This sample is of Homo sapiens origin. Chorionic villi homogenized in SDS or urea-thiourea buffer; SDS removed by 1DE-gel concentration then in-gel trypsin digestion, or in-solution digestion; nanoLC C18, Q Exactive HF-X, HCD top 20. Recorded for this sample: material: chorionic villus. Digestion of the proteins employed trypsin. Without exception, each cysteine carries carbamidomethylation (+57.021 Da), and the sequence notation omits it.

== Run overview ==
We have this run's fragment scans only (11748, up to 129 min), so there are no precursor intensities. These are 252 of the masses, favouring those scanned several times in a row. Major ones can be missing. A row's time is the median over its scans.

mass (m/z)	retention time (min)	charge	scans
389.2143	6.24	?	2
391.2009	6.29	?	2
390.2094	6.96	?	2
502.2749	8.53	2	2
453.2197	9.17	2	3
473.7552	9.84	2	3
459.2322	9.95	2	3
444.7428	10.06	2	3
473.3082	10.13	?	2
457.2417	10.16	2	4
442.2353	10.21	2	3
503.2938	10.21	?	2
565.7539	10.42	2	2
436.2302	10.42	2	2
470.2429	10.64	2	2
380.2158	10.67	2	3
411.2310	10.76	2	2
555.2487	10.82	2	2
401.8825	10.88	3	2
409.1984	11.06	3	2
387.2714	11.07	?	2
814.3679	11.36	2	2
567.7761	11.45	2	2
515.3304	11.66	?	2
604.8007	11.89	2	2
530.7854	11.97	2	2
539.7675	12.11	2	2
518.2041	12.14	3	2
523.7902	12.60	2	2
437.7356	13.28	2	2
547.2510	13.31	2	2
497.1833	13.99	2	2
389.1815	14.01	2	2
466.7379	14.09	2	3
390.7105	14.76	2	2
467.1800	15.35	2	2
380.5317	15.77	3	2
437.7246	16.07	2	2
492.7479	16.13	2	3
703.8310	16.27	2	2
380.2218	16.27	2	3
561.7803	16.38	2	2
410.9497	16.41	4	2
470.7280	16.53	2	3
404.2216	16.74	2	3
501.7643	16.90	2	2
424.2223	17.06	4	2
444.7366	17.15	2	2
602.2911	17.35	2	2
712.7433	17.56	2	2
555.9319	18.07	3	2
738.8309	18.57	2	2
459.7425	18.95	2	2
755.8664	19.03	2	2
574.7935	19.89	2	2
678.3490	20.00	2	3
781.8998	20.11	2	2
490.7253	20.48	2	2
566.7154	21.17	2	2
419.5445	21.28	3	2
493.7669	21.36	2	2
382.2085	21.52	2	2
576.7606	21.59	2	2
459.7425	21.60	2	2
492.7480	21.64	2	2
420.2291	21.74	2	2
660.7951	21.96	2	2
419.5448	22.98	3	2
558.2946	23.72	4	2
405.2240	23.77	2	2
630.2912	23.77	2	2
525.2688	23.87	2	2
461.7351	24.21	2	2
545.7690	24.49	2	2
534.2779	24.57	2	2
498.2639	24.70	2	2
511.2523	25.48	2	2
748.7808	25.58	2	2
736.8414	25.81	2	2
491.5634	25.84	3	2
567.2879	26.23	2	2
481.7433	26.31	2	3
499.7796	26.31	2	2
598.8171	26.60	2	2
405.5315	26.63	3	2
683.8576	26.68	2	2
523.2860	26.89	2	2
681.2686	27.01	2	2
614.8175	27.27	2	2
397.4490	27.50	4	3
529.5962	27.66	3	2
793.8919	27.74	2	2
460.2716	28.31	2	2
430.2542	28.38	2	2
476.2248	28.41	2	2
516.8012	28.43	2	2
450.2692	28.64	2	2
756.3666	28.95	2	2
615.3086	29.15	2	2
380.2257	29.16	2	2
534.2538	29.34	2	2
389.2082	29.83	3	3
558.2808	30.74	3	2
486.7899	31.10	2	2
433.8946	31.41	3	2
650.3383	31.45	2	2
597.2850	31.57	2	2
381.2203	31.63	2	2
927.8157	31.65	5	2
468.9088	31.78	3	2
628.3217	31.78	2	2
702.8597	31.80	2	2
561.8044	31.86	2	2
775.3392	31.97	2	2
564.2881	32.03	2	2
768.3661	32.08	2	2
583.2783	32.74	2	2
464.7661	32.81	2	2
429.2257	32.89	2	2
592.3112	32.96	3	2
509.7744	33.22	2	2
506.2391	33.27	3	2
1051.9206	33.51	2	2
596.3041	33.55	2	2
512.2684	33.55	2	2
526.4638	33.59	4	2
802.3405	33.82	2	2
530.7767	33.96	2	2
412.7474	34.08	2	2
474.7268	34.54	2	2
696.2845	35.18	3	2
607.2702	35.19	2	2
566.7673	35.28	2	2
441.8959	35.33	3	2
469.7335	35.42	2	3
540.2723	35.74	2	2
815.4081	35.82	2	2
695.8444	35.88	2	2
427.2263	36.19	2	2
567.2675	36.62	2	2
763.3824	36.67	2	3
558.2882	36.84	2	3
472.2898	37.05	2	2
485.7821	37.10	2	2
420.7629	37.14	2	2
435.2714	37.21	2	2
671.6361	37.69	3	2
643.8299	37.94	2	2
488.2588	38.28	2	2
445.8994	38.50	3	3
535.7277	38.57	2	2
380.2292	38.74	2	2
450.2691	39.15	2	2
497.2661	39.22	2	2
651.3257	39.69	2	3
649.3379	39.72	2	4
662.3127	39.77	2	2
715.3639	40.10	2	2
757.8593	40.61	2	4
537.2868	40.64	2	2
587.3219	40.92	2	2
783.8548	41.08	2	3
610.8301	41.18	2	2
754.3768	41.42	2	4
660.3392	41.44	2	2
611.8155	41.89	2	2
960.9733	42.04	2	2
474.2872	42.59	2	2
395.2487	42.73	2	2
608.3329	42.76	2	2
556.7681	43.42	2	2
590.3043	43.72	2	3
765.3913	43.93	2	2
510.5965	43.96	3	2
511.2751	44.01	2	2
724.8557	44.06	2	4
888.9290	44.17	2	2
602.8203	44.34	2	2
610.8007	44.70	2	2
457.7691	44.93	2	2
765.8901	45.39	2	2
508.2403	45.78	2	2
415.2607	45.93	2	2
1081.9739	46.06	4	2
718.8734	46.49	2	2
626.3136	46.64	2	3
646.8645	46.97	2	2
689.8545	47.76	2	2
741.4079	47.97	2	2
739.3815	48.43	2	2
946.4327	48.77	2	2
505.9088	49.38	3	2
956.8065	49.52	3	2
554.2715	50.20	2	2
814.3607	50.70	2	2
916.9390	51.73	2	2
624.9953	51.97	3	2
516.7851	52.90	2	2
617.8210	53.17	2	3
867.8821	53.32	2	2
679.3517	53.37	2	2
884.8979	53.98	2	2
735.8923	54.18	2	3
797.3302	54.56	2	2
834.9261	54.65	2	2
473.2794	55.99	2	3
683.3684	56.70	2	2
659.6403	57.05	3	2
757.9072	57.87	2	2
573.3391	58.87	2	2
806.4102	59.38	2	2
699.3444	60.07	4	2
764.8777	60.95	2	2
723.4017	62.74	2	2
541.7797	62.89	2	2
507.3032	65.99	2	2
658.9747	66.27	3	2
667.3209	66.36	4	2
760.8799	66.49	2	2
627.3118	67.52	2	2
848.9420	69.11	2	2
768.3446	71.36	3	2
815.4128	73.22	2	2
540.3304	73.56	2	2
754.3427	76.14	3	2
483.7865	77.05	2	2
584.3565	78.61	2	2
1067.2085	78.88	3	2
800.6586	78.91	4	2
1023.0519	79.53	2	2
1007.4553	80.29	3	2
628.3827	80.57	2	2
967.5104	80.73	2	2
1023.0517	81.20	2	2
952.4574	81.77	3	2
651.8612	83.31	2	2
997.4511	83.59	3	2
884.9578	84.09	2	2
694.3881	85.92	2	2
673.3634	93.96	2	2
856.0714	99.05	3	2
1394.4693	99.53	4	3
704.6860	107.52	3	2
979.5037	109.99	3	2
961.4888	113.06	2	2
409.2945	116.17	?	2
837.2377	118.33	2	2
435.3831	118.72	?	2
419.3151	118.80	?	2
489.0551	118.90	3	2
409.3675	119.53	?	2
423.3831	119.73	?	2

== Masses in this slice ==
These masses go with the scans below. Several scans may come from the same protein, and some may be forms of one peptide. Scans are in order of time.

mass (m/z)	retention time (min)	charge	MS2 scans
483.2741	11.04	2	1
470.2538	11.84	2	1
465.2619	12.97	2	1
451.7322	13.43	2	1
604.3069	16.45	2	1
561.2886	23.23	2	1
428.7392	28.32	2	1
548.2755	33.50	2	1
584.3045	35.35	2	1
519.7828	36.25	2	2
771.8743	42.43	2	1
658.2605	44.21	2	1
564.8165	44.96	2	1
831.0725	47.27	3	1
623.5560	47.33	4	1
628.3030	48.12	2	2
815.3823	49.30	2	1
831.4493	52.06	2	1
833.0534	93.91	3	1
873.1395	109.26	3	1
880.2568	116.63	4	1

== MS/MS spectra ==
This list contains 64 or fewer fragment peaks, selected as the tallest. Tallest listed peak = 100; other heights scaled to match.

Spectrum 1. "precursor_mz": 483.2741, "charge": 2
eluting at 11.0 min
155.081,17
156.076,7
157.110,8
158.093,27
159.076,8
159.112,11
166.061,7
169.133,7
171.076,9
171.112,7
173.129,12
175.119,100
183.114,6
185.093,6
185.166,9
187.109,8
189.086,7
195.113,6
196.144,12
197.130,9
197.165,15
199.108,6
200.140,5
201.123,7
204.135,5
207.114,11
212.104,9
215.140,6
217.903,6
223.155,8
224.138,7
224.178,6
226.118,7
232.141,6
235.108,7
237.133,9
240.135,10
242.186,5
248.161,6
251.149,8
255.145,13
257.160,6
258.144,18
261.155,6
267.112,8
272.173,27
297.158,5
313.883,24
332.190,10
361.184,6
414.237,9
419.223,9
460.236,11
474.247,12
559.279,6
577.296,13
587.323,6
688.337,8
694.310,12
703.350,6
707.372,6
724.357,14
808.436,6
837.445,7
Interpreted peaks: 224.178: b2-H2O+, 242.186: b2+, 257.160: y2-H2O+, 258.144: y2-NH3+, 332.190: y3+, 419.223: y4+, 559.279: y6-H2O+, 577.296: y6+, 724.357: y7+, 837.445: y8+
Proposed peptide: KLFGTSGQK
Assignment confidence: 90%

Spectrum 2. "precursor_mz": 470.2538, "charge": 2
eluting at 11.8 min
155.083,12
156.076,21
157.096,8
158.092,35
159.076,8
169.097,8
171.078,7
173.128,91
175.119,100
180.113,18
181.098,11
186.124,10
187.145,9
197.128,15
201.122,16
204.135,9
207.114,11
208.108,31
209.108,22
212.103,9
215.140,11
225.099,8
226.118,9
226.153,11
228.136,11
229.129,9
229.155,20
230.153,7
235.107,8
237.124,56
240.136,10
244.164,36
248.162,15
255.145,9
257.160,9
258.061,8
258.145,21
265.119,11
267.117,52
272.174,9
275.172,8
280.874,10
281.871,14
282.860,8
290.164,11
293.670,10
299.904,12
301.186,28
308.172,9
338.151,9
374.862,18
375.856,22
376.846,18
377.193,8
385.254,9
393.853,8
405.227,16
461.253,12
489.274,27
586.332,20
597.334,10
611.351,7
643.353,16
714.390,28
Interpreted peaks: 158.092: y1-NH3+, 175.119: y1+, 208.108: b2-H2O+, 212.103: int GPG, 226.118: b2+, 240.136: int SGI-H2O, 258.145: int SGI, 293.670: y6++, 461.253: precursor-H2O++, 489.274: y5+, 586.332: y6+, 643.353: y7+, 714.390: y8+
Proposed peptide: QPAGPGSGIR
Assignment confidence: 99%

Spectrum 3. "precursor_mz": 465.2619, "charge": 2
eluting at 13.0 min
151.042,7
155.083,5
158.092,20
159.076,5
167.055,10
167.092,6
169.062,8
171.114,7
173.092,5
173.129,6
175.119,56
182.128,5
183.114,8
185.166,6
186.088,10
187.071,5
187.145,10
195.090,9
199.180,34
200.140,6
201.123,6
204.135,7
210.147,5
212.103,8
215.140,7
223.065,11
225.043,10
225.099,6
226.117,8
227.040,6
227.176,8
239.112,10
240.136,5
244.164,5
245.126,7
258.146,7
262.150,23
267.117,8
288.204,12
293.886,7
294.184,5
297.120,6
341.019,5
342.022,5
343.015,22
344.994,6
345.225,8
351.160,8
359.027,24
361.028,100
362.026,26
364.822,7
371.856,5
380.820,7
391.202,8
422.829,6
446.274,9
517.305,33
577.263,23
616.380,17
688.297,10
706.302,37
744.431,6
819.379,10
Interpreted peaks: 158.092: a2+, 169.062: b2-NH3+, 175.119: y1+, 186.088: b2+, 288.204: y2+, 297.120: b3-NH3+, 345.225: y3+, 446.274: y4+, 517.305: y5+, 616.380: y6+, 744.431: y7+
Proposed peptide: ANQVATGIR
Assignment confidence: 99%

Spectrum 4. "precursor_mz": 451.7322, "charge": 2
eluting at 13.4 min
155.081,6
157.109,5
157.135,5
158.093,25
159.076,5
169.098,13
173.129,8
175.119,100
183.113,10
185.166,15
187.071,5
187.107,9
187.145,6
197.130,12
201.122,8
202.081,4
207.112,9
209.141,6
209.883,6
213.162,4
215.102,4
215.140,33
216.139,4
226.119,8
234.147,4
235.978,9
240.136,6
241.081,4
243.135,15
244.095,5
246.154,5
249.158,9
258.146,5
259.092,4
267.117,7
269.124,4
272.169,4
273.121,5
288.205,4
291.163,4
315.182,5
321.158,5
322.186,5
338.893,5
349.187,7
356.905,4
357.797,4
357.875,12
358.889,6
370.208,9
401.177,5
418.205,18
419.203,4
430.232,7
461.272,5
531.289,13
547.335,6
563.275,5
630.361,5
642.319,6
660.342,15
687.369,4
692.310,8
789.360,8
Interpreted peaks: 157.109: y1-H2O+, 158.093: y1-NH3+, 159.076: int GE-CO, 175.119: y1+, 187.071: int GE, 215.140: a2+, 241.081: int EE-H2O, 243.135: b2+, 244.095: int GGE, 259.092: int EE, 401.177: y4-NH3+, 418.205: y4+, 531.289: y5+, 642.319: y6-H2O+, 660.342: y6+
Proposed peptide: LEELGGER
Assignment confidence: 95%

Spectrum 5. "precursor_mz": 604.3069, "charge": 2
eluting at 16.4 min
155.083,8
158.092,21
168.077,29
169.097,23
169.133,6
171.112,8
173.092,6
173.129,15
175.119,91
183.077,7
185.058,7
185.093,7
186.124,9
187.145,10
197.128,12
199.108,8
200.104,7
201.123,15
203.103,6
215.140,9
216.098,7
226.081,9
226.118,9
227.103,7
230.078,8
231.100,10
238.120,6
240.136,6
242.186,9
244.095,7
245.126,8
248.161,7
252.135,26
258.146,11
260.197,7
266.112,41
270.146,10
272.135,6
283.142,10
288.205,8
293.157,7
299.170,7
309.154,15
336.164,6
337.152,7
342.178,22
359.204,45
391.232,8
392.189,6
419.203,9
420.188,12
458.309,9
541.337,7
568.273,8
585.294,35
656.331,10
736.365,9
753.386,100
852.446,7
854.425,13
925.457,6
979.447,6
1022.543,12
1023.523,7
Interpreted peaks: 155.083: int GP, 158.092: a2+, 168.077: b2-H2O+, 169.097: int PA, 171.112: int TP-CO, 173.092: int AT, 175.119: y1+, 185.093: int PS, 199.108: int TP, 226.118: int GPA, 227.103: int PE, 245.126: y2-NH3+, 252.135: int PAT-H2O, 266.112: b3-NH3+, 270.146: int PAT, 283.142: b3+, 336.164: b4-H2O+, 337.152: b4-NH3+, 342.178: y3-NH3+, 359.204: y3+, 419.203: y8-NH3++, 568.273: y5-NH3+, 585.294: y5+, 656.331: y6+, 736.365: y7-NH3+, 753.386: y7+, 854.425: y8+, 925.457: y9+, 1022.543: y10+
Proposed peptide: QGPATPAPEPSR
Assignment confidence: 99%

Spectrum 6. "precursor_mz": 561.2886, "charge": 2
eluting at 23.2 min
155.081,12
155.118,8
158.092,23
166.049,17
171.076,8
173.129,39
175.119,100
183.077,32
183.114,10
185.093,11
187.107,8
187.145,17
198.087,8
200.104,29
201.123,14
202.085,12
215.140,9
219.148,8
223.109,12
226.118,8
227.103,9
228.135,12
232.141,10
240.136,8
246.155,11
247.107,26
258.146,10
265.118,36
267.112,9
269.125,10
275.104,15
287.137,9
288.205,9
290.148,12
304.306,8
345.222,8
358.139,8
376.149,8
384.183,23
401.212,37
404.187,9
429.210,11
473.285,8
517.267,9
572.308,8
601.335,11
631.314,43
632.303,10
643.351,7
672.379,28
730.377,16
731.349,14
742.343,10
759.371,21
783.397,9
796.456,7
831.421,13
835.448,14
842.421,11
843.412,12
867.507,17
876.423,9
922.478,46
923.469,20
Interpreted peaks: 158.092: y1-NH3+, 175.119: y1+, 183.077: b2-NH3+, 200.104: b2+, 232.141: y2+, 269.125: b3-H2O+, 287.137: b3+, 345.222: y3+, 473.285: y4+, 601.335: y5+, 672.379: y6+, 835.448: y7+, 922.478: y8+
Proposed peptide: AQSYAQQLGR
Assignment confidence: 99%

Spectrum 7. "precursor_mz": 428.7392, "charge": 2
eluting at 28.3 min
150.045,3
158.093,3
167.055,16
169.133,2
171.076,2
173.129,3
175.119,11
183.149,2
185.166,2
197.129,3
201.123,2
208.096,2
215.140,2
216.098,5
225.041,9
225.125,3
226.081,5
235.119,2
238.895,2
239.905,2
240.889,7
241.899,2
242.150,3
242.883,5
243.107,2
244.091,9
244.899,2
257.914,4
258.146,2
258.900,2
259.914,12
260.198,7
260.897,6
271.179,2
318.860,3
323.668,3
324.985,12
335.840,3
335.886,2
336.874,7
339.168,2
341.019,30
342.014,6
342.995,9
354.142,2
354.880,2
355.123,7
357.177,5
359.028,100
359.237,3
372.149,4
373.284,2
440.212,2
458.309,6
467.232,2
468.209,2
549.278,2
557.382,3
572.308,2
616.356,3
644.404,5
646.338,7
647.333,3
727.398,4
Interpreted peaks: 158.093: y1-NH3+, 175.119: y1+, 183.149: a2+, 271.179: y2-NH3+, 323.668: y5++, 549.278: y4+, 646.338: y5+
Proposed peptide: LPPCTLR
Assignment confidence: 90%

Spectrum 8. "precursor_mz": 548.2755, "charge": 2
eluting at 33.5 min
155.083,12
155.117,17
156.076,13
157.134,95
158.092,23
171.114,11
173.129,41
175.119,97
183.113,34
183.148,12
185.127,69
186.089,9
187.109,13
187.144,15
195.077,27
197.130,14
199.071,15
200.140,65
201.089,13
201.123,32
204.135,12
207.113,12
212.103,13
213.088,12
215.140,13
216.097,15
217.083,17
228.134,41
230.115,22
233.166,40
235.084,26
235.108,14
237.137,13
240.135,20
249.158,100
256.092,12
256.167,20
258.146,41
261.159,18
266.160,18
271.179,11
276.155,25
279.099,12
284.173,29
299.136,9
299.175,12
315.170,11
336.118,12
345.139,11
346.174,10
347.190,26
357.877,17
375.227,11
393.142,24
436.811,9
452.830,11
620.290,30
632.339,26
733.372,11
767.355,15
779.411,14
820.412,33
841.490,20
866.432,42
Interpreted peaks: 158.092: y1-NH3+, 175.119: y1+, 212.103: b2-H2O+, 213.088: b2-NH3+, 230.115: b2+, 299.136: b3-H2O+, 632.339: y5+, 779.411: y6+, 866.432: y7+
Proposed peptide: TQSFSLQER
Assignment confidence: 99%

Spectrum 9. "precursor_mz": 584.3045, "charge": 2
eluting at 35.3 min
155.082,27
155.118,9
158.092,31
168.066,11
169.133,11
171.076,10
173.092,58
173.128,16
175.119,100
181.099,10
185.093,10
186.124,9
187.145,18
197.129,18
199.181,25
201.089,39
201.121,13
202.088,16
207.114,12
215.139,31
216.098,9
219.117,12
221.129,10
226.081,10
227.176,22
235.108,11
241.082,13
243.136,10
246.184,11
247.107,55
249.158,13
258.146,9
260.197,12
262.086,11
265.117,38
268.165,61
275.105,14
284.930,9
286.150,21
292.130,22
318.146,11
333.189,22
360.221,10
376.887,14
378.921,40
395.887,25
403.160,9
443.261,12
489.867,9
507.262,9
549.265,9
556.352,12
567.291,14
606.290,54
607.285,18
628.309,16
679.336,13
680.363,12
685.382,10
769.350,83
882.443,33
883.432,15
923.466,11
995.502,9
Interpreted peaks: 155.082: b2-H2O+, 158.092: y1-NH3+, 173.092: b2+, 175.119: y1+, 268.165: b3-H2O+, 333.189: y3+, 549.265: y5+, 606.290: y6+, 769.350: y7+, 882.443: y8+, 995.502: y9+
Proposed peptide: ATILYGSETGR
Assignment confidence: 99%

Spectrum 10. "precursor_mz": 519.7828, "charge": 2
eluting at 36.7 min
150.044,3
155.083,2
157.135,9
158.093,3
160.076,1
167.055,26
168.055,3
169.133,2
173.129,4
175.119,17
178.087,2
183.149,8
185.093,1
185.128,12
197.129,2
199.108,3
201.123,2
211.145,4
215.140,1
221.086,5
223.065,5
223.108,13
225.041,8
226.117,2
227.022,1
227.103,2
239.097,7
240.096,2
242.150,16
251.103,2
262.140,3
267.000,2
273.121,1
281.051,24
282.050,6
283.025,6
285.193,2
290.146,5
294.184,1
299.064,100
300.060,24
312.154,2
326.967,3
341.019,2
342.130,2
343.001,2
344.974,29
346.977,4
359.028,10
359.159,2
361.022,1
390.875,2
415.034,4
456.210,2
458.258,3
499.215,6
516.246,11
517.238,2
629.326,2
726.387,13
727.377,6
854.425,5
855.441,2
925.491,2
Interpreted peaks: 157.135: a2+, 158.093: y1-NH3+, 175.119: y1+, 185.128: b2+, 226.117: int GAP, 242.150: b3+, 273.121: y2-NH3+, 290.146: y2+, 342.130: int PED, 499.215: y4-NH3+, 516.246: y4+, 629.326: y5+, 726.387: y6+, 854.425: y8+
Proposed peptide: LAGAPLPEDR
Assignment confidence: 99%

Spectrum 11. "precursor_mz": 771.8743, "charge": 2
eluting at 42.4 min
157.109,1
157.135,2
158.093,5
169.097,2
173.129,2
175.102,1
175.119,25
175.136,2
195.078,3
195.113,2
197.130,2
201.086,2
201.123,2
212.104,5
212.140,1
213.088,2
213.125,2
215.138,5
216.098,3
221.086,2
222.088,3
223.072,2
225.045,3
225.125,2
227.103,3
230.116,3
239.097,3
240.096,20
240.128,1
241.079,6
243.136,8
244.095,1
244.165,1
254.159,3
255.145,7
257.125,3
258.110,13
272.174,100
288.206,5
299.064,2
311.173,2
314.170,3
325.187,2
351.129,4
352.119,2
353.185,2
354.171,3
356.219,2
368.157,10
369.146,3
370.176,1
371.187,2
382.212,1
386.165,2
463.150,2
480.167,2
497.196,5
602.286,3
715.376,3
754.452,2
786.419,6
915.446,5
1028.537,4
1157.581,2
Interpreted peaks: 157.109: y1-H2O+, 158.093: y1-NH3+, 173.129: int LS-CO, 175.119: y1+, 201.086: int EA, 201.123: int LS, 213.088: int DP, 215.138: int EL-CO, 216.098: int SQ, 225.125: int EL-H2O, 230.116: a2+, 240.096: b2-H2O+, 241.079: b2-NH3+, 243.136: int EL, 244.095: int QD, 254.159: y2-H2O+, 255.145: y2-NH3+, 257.125: int QQ, 258.110: b2+, 272.174: y2+, 314.170: int LEA, 368.157: b3-H2O+, 369.146: b3-NH3+, 370.176: y3-NH3+, 386.165: b3+, 497.196: b4-H2O+, 602.286: y5+, 715.376: y6+, 786.419: y7+, 915.446: y8+, 1028.537: y9+, 1157.581: y10+
Proposed peptide: EQQELEALSQDPR
Assignment confidence: 99%

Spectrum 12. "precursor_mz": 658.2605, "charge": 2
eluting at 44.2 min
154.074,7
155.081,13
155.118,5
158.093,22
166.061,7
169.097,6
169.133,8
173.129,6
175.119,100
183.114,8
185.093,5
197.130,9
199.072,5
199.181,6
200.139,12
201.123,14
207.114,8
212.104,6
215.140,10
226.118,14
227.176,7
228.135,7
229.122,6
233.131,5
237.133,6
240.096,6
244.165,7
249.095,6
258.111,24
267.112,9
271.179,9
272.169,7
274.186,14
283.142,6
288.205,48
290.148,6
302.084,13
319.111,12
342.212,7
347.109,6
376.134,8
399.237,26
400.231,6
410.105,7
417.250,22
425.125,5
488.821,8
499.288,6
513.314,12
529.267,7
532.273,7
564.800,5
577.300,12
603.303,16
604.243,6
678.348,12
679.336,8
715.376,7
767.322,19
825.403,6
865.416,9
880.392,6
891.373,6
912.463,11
Interpreted peaks: -
Proposed peptide: no reliable match

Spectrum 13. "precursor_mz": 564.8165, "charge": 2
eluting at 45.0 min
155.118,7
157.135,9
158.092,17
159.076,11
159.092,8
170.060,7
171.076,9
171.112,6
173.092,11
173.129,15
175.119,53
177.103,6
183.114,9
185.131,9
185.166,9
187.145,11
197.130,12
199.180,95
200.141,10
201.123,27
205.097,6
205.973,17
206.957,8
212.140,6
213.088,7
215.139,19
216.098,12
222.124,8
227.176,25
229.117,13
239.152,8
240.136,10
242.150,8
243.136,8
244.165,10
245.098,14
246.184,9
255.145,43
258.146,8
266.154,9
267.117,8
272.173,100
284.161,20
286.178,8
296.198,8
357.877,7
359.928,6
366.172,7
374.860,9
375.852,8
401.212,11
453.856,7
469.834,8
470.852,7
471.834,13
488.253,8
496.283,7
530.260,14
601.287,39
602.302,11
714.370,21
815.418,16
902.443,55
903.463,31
Interpreted peaks: 158.092: y1-NH3+, 173.129: int LS-CO, 175.119: y1+, 187.145: int TL-CO, 199.180: a2+, 201.123: int LS, 215.139: int TL, 227.176: b2+, 255.145: y2-NH3+, 272.173: y2+, 296.198: b3-H2O+, 401.212: y3+, 530.260: y4+, 601.287: y5+, 714.370: y6+, 815.418: y7+, 902.443: y8+
Proposed peptide: LLSTLAEEPR
Assignment confidence: 99%

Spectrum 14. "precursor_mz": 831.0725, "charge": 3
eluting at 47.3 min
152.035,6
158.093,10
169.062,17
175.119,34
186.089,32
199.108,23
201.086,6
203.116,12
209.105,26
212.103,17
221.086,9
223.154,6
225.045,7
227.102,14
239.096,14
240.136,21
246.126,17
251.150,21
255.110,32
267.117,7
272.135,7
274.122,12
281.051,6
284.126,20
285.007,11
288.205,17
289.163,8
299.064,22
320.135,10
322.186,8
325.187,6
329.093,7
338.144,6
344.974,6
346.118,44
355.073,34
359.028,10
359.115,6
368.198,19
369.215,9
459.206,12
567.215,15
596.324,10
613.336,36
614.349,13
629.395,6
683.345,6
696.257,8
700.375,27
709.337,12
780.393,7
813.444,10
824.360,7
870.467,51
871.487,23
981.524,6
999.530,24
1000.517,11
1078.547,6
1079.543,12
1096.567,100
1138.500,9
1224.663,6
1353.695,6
Interpreted peaks: 158.093: a2+, 169.062: b2-NH3+, 175.119: y1+, 186.089: b2+, 199.108: int PE-CO, 201.086: int AE, 209.105: int HA, 212.103: int PN, 223.154: int IH-CO, 227.102: int PE, 246.126: int CI-CO, 251.150: int IH, 272.135: y2-NH3+, 274.122: int CI, 284.126: int PEG, 289.163: y2+, 320.135: int HAE-H2O, 322.186: int IHA, 325.187: int PNL, 329.093: b3-NH3+, 338.144: int HAE, 346.118: b3+, 459.206: b4+, 596.324: y5-NH3+, 613.336: y5+, 683.345: y6-NH3+, 700.375: y6+, 709.337: b6+, 780.393: b7+, 813.444: y7+, 870.467: y8+, 981.524: y9-H2O+, 999.530: y9+, 1078.547: y10-H2O+, 1079.543: y10-NH3+, 1096.567: y10+, 1138.500: b10+, 1224.663: y11+, 1353.695: y12+
Proposed peptide: GQCIIHAENDEKPEGLSPNLNR
Assignment confidence: 99%

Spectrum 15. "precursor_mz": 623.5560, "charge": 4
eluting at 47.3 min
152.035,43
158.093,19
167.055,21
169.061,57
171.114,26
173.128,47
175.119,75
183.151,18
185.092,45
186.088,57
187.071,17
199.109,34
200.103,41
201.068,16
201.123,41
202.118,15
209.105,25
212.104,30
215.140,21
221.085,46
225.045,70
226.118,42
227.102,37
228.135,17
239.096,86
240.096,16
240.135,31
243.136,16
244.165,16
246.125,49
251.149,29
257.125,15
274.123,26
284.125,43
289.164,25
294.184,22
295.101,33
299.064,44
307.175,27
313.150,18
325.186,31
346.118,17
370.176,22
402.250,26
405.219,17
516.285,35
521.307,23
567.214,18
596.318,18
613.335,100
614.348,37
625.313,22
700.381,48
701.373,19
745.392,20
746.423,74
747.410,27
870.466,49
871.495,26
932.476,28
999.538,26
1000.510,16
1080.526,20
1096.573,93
Same neutral mass as scan 14, at another charge and at about the same time. Shared peaks include scan 14's b3+, y1+, y2+, y5+, y6+, y8+, y9+ and y10+.
Interpreted peaks: 158.093: a2+, 169.061: b2-NH3+, 175.119: y1+, 186.088: b2+, 284.125: int PEG, 289.164: y2+, 307.175: y5++, 325.186: int PNL, 346.118: b3+, 402.250: y3+, 516.285: y4+, 596.318: y5-NH3+, 613.335: y5+, 700.381: y6+, 870.466: y8+, 999.538: y9+, 1096.573: y10+
Proposed peptide: GQCIIHAENDEKPEGLSPNLNR
Assignment confidence: 99%

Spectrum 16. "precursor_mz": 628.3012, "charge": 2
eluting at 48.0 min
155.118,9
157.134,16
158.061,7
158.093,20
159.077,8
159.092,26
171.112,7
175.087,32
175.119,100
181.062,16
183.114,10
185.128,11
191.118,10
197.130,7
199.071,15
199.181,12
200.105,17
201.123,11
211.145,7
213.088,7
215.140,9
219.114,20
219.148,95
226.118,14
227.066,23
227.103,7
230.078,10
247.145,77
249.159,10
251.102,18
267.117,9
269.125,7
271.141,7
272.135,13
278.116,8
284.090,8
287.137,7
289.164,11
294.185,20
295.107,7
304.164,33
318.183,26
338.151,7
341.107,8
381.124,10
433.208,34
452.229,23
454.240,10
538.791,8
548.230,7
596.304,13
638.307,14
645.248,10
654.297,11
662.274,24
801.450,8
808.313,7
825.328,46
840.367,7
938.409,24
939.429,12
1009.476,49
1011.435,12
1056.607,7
Interpreted peaks: 157.134: int AL-CO, 158.093: y1-NH3+, 175.119: y1+, 185.128: int AL, 191.118: int FA-CO, 219.114: int FA, 219.148: a2+, 230.078: int ND, 247.145: b2+, 278.116: int YN, 287.137: y2-NH3+, 304.164: y2+, 318.183: b3+, 433.208: y3+, 548.230: y4+, 645.248: y5-NH3+, 662.274: y5+, 808.313: y6-NH3+, 825.328: y6+, 938.409: y7+, 1009.476: y8+
Proposed peptide: VFALYNDEER
Assignment confidence: 99%

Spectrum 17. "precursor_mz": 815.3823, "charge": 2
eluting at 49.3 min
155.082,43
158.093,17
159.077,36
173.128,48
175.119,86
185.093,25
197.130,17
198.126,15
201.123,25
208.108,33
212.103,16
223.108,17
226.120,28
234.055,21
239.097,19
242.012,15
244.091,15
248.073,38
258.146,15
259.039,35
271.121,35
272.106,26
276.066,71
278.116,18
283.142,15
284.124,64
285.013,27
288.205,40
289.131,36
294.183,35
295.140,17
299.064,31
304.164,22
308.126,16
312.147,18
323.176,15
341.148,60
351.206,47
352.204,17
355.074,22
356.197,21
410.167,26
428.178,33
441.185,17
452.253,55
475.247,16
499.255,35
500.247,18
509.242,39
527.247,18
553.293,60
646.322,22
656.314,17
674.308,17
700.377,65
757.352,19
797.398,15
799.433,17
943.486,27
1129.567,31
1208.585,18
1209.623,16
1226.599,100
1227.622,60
Interpreted peaks: 248.073: a2+, 276.066: b2+, 284.124: int PGE, 294.183: y2+, 341.148: int PGEG, 351.206: y3+, 428.178: int PGEGS, 452.253: y4+, 527.247: int PGEGSV, 553.293: y5+, 700.377: y6+, 799.433: y7+, 943.486: y9+, 1129.567: y11+, 1208.585: y12-H2O+, 1226.599: y12+
Proposed peptide: DCKPGEGSVFTTGFK
Assignment confidence: 99%

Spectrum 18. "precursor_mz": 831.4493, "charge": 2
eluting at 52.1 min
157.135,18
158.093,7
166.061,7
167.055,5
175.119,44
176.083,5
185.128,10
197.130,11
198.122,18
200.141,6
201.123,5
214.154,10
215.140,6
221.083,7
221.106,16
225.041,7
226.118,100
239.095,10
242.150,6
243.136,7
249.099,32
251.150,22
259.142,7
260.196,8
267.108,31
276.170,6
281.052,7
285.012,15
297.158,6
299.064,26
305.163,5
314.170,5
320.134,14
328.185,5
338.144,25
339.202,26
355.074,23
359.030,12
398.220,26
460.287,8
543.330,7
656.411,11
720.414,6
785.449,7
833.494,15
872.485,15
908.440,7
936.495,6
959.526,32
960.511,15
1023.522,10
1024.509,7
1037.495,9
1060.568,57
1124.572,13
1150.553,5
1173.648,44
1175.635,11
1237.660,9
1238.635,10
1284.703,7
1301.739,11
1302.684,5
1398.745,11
Interpreted peaks: 158.093: y1-NH3+, 175.119: y1+, 200.141: b2+, 259.142: y2-NH3+, 276.170: y2+, 398.220: b8-H2O++, 460.287: y4+, 543.330: y5-CH4SO+, 656.411: y6-CH4SO+, 720.414: y6+, 936.495: y8+, 959.526: y9-CH4SO+, 1023.522: y9+, 1060.568: y10-CH4SO+, 1124.572: y10+, 1237.660: y11+
Proposed peptide: KAPQLTSSELM(+15.99)AITR
Assignment confidence: 99%

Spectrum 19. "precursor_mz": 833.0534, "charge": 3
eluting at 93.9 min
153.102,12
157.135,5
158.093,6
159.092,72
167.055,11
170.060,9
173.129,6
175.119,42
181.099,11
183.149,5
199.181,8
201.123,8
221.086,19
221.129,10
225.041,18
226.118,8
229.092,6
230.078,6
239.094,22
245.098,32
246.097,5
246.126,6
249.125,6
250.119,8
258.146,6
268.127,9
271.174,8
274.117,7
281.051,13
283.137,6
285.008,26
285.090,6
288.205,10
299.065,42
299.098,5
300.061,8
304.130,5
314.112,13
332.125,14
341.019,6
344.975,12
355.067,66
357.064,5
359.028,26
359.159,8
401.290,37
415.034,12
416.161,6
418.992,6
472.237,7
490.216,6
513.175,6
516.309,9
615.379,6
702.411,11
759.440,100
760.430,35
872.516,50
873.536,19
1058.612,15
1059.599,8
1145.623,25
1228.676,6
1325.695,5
Interpreted peaks: 158.093: y1-NH3+, 159.092: imm(W), 175.119: y1+, 229.092: int NN, 230.078: int DN, 245.098: int PM(+15.99), 258.146: int IGS, 271.174: y2-NH3+, 274.117: a2+, 288.205: y2+, 359.159: int DGVS, 401.290: y3+, 416.161: b3+, 513.175: b4-NH3+, 516.309: y4+, 615.379: y5+, 702.411: y6+, 759.440: y7+, 872.516: y8+, 1058.612: y9+, 1145.623: y10+, 1228.676: y11-CH4SO+
Proposed peptide: WDNNYGDGVSPM(+15.99)SWIGSVDILR
Assignment confidence: 99%

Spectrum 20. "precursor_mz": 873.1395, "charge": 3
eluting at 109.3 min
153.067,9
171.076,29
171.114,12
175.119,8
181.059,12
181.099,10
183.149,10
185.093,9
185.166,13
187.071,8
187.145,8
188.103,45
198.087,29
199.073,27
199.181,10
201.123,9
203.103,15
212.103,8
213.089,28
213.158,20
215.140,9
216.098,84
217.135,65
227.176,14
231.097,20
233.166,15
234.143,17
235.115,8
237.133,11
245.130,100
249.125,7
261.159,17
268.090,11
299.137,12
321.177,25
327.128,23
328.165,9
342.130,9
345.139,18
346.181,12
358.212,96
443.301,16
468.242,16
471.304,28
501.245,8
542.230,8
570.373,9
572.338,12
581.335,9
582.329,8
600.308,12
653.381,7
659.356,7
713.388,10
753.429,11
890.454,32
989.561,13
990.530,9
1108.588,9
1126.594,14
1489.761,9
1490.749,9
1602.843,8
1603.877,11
Interpreted peaks: 188.103: a2+, 198.087: b2-H2O+, 199.073: b2-NH3+, 216.098: b2+, 234.143: y2+, 321.177: y3+, 327.128: b3-H2O+, 345.139: b3+, 358.212: int PFL, 468.242: y4+, 501.245: int SYLH, 581.335: y5+, 989.561: y9+, 1108.588: y10-H2O+, 1126.594: y10+, 1489.761: y13+, 1602.843: y14+
Proposed peptide: NTETPFLLVLSYLHVHTALFSSK
Assignment confidence: 90%

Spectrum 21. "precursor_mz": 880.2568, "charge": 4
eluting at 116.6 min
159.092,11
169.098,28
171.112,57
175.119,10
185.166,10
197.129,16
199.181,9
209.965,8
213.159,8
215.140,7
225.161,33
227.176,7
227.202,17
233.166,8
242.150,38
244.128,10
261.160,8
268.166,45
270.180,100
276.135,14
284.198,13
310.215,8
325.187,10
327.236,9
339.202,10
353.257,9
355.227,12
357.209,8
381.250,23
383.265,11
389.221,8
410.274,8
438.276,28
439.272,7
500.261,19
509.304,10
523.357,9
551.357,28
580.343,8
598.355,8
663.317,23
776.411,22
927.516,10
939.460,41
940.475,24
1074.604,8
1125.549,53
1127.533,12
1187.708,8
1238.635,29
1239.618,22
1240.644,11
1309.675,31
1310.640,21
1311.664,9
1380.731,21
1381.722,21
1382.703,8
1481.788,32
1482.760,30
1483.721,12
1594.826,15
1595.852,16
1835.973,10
Interpreted peaks: 159.092: imm(W), 169.098: int PA, 171.112: b2+, 175.119: y1+, 185.166: int LV-CO, 197.129: int IT-H2O, 199.181: int LI-CO, 213.159: int LV, 215.140: int IT, 227.176: int LI, 233.166: int FL-CO, 242.150: int IGA, 244.128: int TAA, 261.160: int FL, 268.166: int PAV, 270.180: b3+, 276.135: int FGA, 284.198: int AVL, 310.215: int VLP, 381.250: int VLPA, 383.265: b4+, 389.221: int GAFL, 500.261: y4+, 523.357: a6+, 551.357: b6+, 663.317: y5+, 776.411: y6+, 939.460: y7+, 1125.549: y8+, 1238.635: y9+, 1309.675: y10+, 1380.731: y11+, 1594.826: y13+, 1835.973: y16+
Proposed peptide: GLVLPAVLGITFGAFLIGALLTAALWYIYSHTR
Assignment confidence: 90%

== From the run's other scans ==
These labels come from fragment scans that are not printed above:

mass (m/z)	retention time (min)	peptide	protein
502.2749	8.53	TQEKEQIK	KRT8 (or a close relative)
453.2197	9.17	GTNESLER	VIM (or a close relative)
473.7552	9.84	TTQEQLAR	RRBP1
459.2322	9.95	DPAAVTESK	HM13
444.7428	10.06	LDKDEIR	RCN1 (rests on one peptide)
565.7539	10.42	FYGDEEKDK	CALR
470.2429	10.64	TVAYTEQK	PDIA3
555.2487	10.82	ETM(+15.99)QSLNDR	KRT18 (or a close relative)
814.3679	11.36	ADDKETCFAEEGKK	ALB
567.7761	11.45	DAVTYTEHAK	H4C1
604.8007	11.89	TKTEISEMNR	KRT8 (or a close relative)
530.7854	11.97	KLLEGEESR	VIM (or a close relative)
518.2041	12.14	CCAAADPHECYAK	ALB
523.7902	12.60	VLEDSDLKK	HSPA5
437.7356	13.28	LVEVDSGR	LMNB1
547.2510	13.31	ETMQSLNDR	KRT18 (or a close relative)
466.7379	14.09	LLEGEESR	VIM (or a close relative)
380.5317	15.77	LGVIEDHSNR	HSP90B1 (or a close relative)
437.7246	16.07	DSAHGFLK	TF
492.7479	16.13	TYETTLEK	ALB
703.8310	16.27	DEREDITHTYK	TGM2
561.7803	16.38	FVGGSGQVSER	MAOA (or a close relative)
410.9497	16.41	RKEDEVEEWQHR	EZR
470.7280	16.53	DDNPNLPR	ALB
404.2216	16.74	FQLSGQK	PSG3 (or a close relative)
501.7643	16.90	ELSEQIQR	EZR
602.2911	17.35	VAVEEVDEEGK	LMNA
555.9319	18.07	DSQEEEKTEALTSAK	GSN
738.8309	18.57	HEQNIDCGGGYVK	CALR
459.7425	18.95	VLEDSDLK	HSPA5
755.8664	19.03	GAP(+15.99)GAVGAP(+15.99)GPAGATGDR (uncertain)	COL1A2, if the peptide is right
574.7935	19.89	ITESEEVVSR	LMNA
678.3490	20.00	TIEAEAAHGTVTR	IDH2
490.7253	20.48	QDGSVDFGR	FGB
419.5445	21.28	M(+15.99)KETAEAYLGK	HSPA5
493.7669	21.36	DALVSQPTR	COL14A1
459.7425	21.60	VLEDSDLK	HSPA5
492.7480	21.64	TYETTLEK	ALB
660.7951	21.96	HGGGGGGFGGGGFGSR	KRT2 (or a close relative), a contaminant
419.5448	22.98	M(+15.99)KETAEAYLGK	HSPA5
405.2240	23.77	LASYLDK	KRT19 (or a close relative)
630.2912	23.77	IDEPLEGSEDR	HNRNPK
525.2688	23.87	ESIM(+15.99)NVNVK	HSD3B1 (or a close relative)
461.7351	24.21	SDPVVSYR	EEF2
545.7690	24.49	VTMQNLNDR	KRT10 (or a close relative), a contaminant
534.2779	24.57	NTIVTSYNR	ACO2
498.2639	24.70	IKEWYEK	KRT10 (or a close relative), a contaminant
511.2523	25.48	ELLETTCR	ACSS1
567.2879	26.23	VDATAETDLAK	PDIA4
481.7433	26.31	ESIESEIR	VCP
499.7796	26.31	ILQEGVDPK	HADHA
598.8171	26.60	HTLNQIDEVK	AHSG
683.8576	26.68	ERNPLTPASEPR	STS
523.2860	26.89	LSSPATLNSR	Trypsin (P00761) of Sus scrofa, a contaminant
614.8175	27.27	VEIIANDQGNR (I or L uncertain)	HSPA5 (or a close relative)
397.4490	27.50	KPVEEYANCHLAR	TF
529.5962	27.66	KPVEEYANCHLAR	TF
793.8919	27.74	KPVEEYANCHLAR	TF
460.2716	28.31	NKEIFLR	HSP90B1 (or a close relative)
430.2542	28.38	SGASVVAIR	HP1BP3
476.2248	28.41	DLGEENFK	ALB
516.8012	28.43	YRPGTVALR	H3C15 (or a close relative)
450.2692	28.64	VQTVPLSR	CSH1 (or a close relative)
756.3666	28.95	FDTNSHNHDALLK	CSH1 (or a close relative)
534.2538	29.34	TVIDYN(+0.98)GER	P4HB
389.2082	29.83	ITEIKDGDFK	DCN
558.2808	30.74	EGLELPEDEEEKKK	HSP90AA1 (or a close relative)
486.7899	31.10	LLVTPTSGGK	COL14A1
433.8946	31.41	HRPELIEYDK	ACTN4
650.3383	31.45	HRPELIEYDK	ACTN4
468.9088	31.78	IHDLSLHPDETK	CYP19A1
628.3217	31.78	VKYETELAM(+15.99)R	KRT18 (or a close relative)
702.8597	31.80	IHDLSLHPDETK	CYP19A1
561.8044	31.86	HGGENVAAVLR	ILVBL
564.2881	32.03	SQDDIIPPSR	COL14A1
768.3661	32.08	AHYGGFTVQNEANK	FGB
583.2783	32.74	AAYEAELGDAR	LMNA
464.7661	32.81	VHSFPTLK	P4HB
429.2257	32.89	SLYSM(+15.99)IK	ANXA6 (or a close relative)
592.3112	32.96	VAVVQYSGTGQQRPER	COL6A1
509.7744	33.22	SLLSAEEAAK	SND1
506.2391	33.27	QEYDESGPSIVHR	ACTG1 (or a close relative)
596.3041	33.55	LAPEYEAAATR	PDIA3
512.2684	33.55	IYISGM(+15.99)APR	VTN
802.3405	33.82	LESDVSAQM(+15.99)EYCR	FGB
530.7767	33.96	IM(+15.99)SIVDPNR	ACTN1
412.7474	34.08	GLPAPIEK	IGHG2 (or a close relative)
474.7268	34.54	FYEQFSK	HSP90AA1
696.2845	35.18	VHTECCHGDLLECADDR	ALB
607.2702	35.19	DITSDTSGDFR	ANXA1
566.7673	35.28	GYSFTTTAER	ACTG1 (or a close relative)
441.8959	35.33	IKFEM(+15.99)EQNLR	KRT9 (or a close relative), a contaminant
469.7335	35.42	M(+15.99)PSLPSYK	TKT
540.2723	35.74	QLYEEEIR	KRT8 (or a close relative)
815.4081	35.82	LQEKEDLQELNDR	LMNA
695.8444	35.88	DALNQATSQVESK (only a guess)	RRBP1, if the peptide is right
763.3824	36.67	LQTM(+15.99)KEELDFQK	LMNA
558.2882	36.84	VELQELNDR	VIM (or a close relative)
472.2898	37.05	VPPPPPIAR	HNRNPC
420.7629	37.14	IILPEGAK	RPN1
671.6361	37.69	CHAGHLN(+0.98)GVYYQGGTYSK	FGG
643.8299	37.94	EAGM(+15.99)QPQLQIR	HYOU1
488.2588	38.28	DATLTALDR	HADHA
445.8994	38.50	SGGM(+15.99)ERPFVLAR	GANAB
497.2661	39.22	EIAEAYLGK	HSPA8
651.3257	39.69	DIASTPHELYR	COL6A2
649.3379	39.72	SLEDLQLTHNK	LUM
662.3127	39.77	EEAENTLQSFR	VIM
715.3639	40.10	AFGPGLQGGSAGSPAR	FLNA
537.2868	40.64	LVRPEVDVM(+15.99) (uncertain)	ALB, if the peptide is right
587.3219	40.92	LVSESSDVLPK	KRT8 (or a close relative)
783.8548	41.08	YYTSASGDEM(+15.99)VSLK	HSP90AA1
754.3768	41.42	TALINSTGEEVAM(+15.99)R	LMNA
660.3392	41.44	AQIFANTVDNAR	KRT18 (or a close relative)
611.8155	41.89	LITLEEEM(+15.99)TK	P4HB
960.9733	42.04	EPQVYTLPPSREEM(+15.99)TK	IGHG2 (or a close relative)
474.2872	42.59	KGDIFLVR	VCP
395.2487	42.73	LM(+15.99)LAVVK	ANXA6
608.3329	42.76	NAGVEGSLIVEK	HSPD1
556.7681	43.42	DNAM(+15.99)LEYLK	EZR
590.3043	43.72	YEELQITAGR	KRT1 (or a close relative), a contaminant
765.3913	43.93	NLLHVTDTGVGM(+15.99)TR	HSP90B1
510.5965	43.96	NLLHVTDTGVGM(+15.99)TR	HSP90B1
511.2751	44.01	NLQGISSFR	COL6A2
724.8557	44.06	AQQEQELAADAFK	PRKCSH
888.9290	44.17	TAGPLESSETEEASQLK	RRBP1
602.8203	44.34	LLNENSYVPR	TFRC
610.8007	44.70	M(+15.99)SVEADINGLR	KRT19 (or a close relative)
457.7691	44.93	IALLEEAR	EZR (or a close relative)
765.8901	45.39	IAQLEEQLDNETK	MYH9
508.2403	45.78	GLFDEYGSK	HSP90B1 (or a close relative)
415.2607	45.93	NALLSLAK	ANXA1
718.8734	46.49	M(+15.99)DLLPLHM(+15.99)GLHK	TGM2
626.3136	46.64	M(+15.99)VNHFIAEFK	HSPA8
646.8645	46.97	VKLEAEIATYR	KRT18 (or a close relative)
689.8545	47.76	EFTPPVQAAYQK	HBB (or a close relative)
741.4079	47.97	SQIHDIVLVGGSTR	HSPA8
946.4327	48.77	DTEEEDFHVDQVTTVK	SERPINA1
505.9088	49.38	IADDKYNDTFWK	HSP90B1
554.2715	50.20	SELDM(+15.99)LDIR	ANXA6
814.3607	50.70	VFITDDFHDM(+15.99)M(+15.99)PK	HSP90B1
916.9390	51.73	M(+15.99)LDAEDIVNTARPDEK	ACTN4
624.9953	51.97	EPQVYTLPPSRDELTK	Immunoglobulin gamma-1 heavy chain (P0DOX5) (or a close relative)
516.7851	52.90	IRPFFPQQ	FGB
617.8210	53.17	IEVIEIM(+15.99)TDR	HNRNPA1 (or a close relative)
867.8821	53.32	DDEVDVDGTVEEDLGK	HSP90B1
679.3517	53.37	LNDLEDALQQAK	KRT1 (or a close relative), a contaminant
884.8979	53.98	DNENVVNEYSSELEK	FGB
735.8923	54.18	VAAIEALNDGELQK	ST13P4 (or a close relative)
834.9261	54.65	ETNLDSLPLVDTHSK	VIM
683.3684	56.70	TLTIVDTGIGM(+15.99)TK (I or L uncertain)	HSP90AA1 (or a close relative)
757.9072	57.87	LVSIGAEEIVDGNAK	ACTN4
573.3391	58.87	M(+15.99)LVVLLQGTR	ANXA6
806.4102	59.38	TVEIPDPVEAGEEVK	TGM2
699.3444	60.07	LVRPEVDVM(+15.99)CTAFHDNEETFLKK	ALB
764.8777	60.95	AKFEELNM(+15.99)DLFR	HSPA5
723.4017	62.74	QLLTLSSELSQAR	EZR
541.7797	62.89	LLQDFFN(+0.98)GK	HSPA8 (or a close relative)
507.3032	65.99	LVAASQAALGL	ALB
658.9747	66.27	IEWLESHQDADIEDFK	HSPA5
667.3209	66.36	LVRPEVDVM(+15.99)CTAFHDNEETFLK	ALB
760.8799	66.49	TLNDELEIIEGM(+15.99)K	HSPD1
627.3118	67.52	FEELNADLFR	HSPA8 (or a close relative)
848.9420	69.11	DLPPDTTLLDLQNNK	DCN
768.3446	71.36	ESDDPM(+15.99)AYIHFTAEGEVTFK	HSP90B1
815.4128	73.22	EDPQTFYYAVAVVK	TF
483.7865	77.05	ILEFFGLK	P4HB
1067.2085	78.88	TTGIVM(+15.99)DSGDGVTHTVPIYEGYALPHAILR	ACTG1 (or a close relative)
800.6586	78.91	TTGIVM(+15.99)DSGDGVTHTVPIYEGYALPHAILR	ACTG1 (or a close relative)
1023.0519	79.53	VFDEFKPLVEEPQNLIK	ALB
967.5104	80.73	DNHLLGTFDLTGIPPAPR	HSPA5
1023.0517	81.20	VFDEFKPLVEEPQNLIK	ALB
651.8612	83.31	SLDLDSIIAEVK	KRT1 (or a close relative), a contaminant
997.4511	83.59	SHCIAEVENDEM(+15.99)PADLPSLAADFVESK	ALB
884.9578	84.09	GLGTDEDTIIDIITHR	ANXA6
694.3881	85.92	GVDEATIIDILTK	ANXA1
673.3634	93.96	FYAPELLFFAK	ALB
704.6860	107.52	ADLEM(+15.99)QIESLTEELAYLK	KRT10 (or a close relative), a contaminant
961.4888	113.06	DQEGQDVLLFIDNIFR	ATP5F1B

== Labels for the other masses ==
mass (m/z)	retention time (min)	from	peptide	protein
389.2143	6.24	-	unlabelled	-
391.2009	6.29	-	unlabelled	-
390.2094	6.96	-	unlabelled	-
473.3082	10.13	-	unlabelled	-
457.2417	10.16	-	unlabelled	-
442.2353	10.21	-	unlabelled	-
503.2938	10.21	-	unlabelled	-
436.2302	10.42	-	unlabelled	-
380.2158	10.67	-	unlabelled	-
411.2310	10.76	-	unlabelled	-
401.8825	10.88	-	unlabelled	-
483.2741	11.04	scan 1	KLFGTSGQK	EGFR
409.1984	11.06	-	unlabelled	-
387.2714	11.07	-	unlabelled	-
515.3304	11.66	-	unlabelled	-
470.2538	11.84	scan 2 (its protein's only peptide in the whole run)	QPAGPGSGIR	SUMF2 (rests on one peptide)
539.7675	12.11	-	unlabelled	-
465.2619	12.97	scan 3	ANQVATGIR	SCIN
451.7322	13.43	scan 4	LEELGGER	NOS3 (or a close relative)
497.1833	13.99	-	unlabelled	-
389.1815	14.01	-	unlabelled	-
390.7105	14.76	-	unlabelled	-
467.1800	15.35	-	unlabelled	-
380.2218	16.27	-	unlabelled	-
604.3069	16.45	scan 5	QGPATPAPEPSR	NOS3
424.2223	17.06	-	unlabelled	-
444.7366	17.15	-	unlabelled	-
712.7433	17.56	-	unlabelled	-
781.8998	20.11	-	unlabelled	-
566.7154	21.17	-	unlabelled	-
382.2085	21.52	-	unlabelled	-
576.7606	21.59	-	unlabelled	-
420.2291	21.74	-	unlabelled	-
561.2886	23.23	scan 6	AQSYAQQLGR	NOS3
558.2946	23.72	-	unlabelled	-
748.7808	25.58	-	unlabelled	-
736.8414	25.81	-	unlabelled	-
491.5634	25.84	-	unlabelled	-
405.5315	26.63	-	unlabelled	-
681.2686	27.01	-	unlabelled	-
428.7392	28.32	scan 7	LPPCTLR	NOS3
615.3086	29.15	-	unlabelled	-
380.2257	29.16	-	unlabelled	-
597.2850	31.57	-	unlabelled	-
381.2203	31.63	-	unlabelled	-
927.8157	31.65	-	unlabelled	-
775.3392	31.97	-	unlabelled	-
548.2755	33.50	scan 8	TQSFSLQER	NOS3
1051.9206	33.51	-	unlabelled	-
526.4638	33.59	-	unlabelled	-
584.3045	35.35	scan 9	ATILYGSETGR	NOS3
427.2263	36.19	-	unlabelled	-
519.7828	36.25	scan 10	LAGAPLPEDR	STS
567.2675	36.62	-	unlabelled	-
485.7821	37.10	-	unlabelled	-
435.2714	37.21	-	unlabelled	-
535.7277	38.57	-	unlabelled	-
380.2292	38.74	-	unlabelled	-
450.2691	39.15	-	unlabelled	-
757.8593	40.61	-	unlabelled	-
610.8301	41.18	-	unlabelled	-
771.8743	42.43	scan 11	EQQELEALSQDPR	NOS3
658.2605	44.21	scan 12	unlabelled	-
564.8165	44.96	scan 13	LLSTLAEEPR	NOS3
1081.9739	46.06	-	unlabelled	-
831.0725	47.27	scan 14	GQCIIHAENDEKPEGLSPNLNR	AFP
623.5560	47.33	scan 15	GQCIIHAENDEKPEGLSPNLNR	AFP
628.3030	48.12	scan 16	VFALYNDEER	NID2
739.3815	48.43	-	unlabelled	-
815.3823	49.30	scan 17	DCKPGEGSVFTTGFK	STS
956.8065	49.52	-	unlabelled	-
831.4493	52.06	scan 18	KAPQLTSSELM(+15.99)AITR	AFP
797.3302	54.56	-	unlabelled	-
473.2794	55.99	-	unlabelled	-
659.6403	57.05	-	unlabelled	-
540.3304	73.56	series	probably an ethoxylated polymer, one of a series with steps of C2H4O	-
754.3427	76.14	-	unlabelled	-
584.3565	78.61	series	probably an ethoxylated polymer, one of a series with steps of C2H4O	-
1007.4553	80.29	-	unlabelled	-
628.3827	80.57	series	probably an ethoxylated polymer, one of a series with steps of C2H4O	-
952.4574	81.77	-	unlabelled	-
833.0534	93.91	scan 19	WDNNYGDGVSPM(+15.99)SWIGSVDILR	TGM2
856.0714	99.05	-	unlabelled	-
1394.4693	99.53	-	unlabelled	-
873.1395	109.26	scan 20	NTETPFLLVLSYLHVHTALFSSK	STS
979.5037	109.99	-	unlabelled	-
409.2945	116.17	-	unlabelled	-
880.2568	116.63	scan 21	GLVLPAVLGITFGAFLIGALLTAALWYIYSHTR	ENG
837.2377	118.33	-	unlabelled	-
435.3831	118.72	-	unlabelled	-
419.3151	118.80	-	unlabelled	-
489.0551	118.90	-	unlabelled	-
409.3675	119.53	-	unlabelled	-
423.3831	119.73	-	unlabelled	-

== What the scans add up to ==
- Scans 4, 5, 6, 7, 8, 9, 11 and 13: 8 peptides of Nitric oxide synthase 3 (NOS3, P29474). These scans cover residues 29-40, 520-540, 671-678, 850-856, 876-898 and 1175-1183 of its 1203 residues. 1 of the peptides could also come from a close relative.
- Scans 10, 17 and 20: 3 peptides of Steryl-sulfatase (STS, P08842). These scans cover residues 169-183, 275-297 and 410-419 of its 583 residues.
- Scans 14, 15 and 18: 2 peptides of Alpha-fetoprotein (AFP, P02771). These scans cover residues 311-332 and 438-452 of its 609 residues.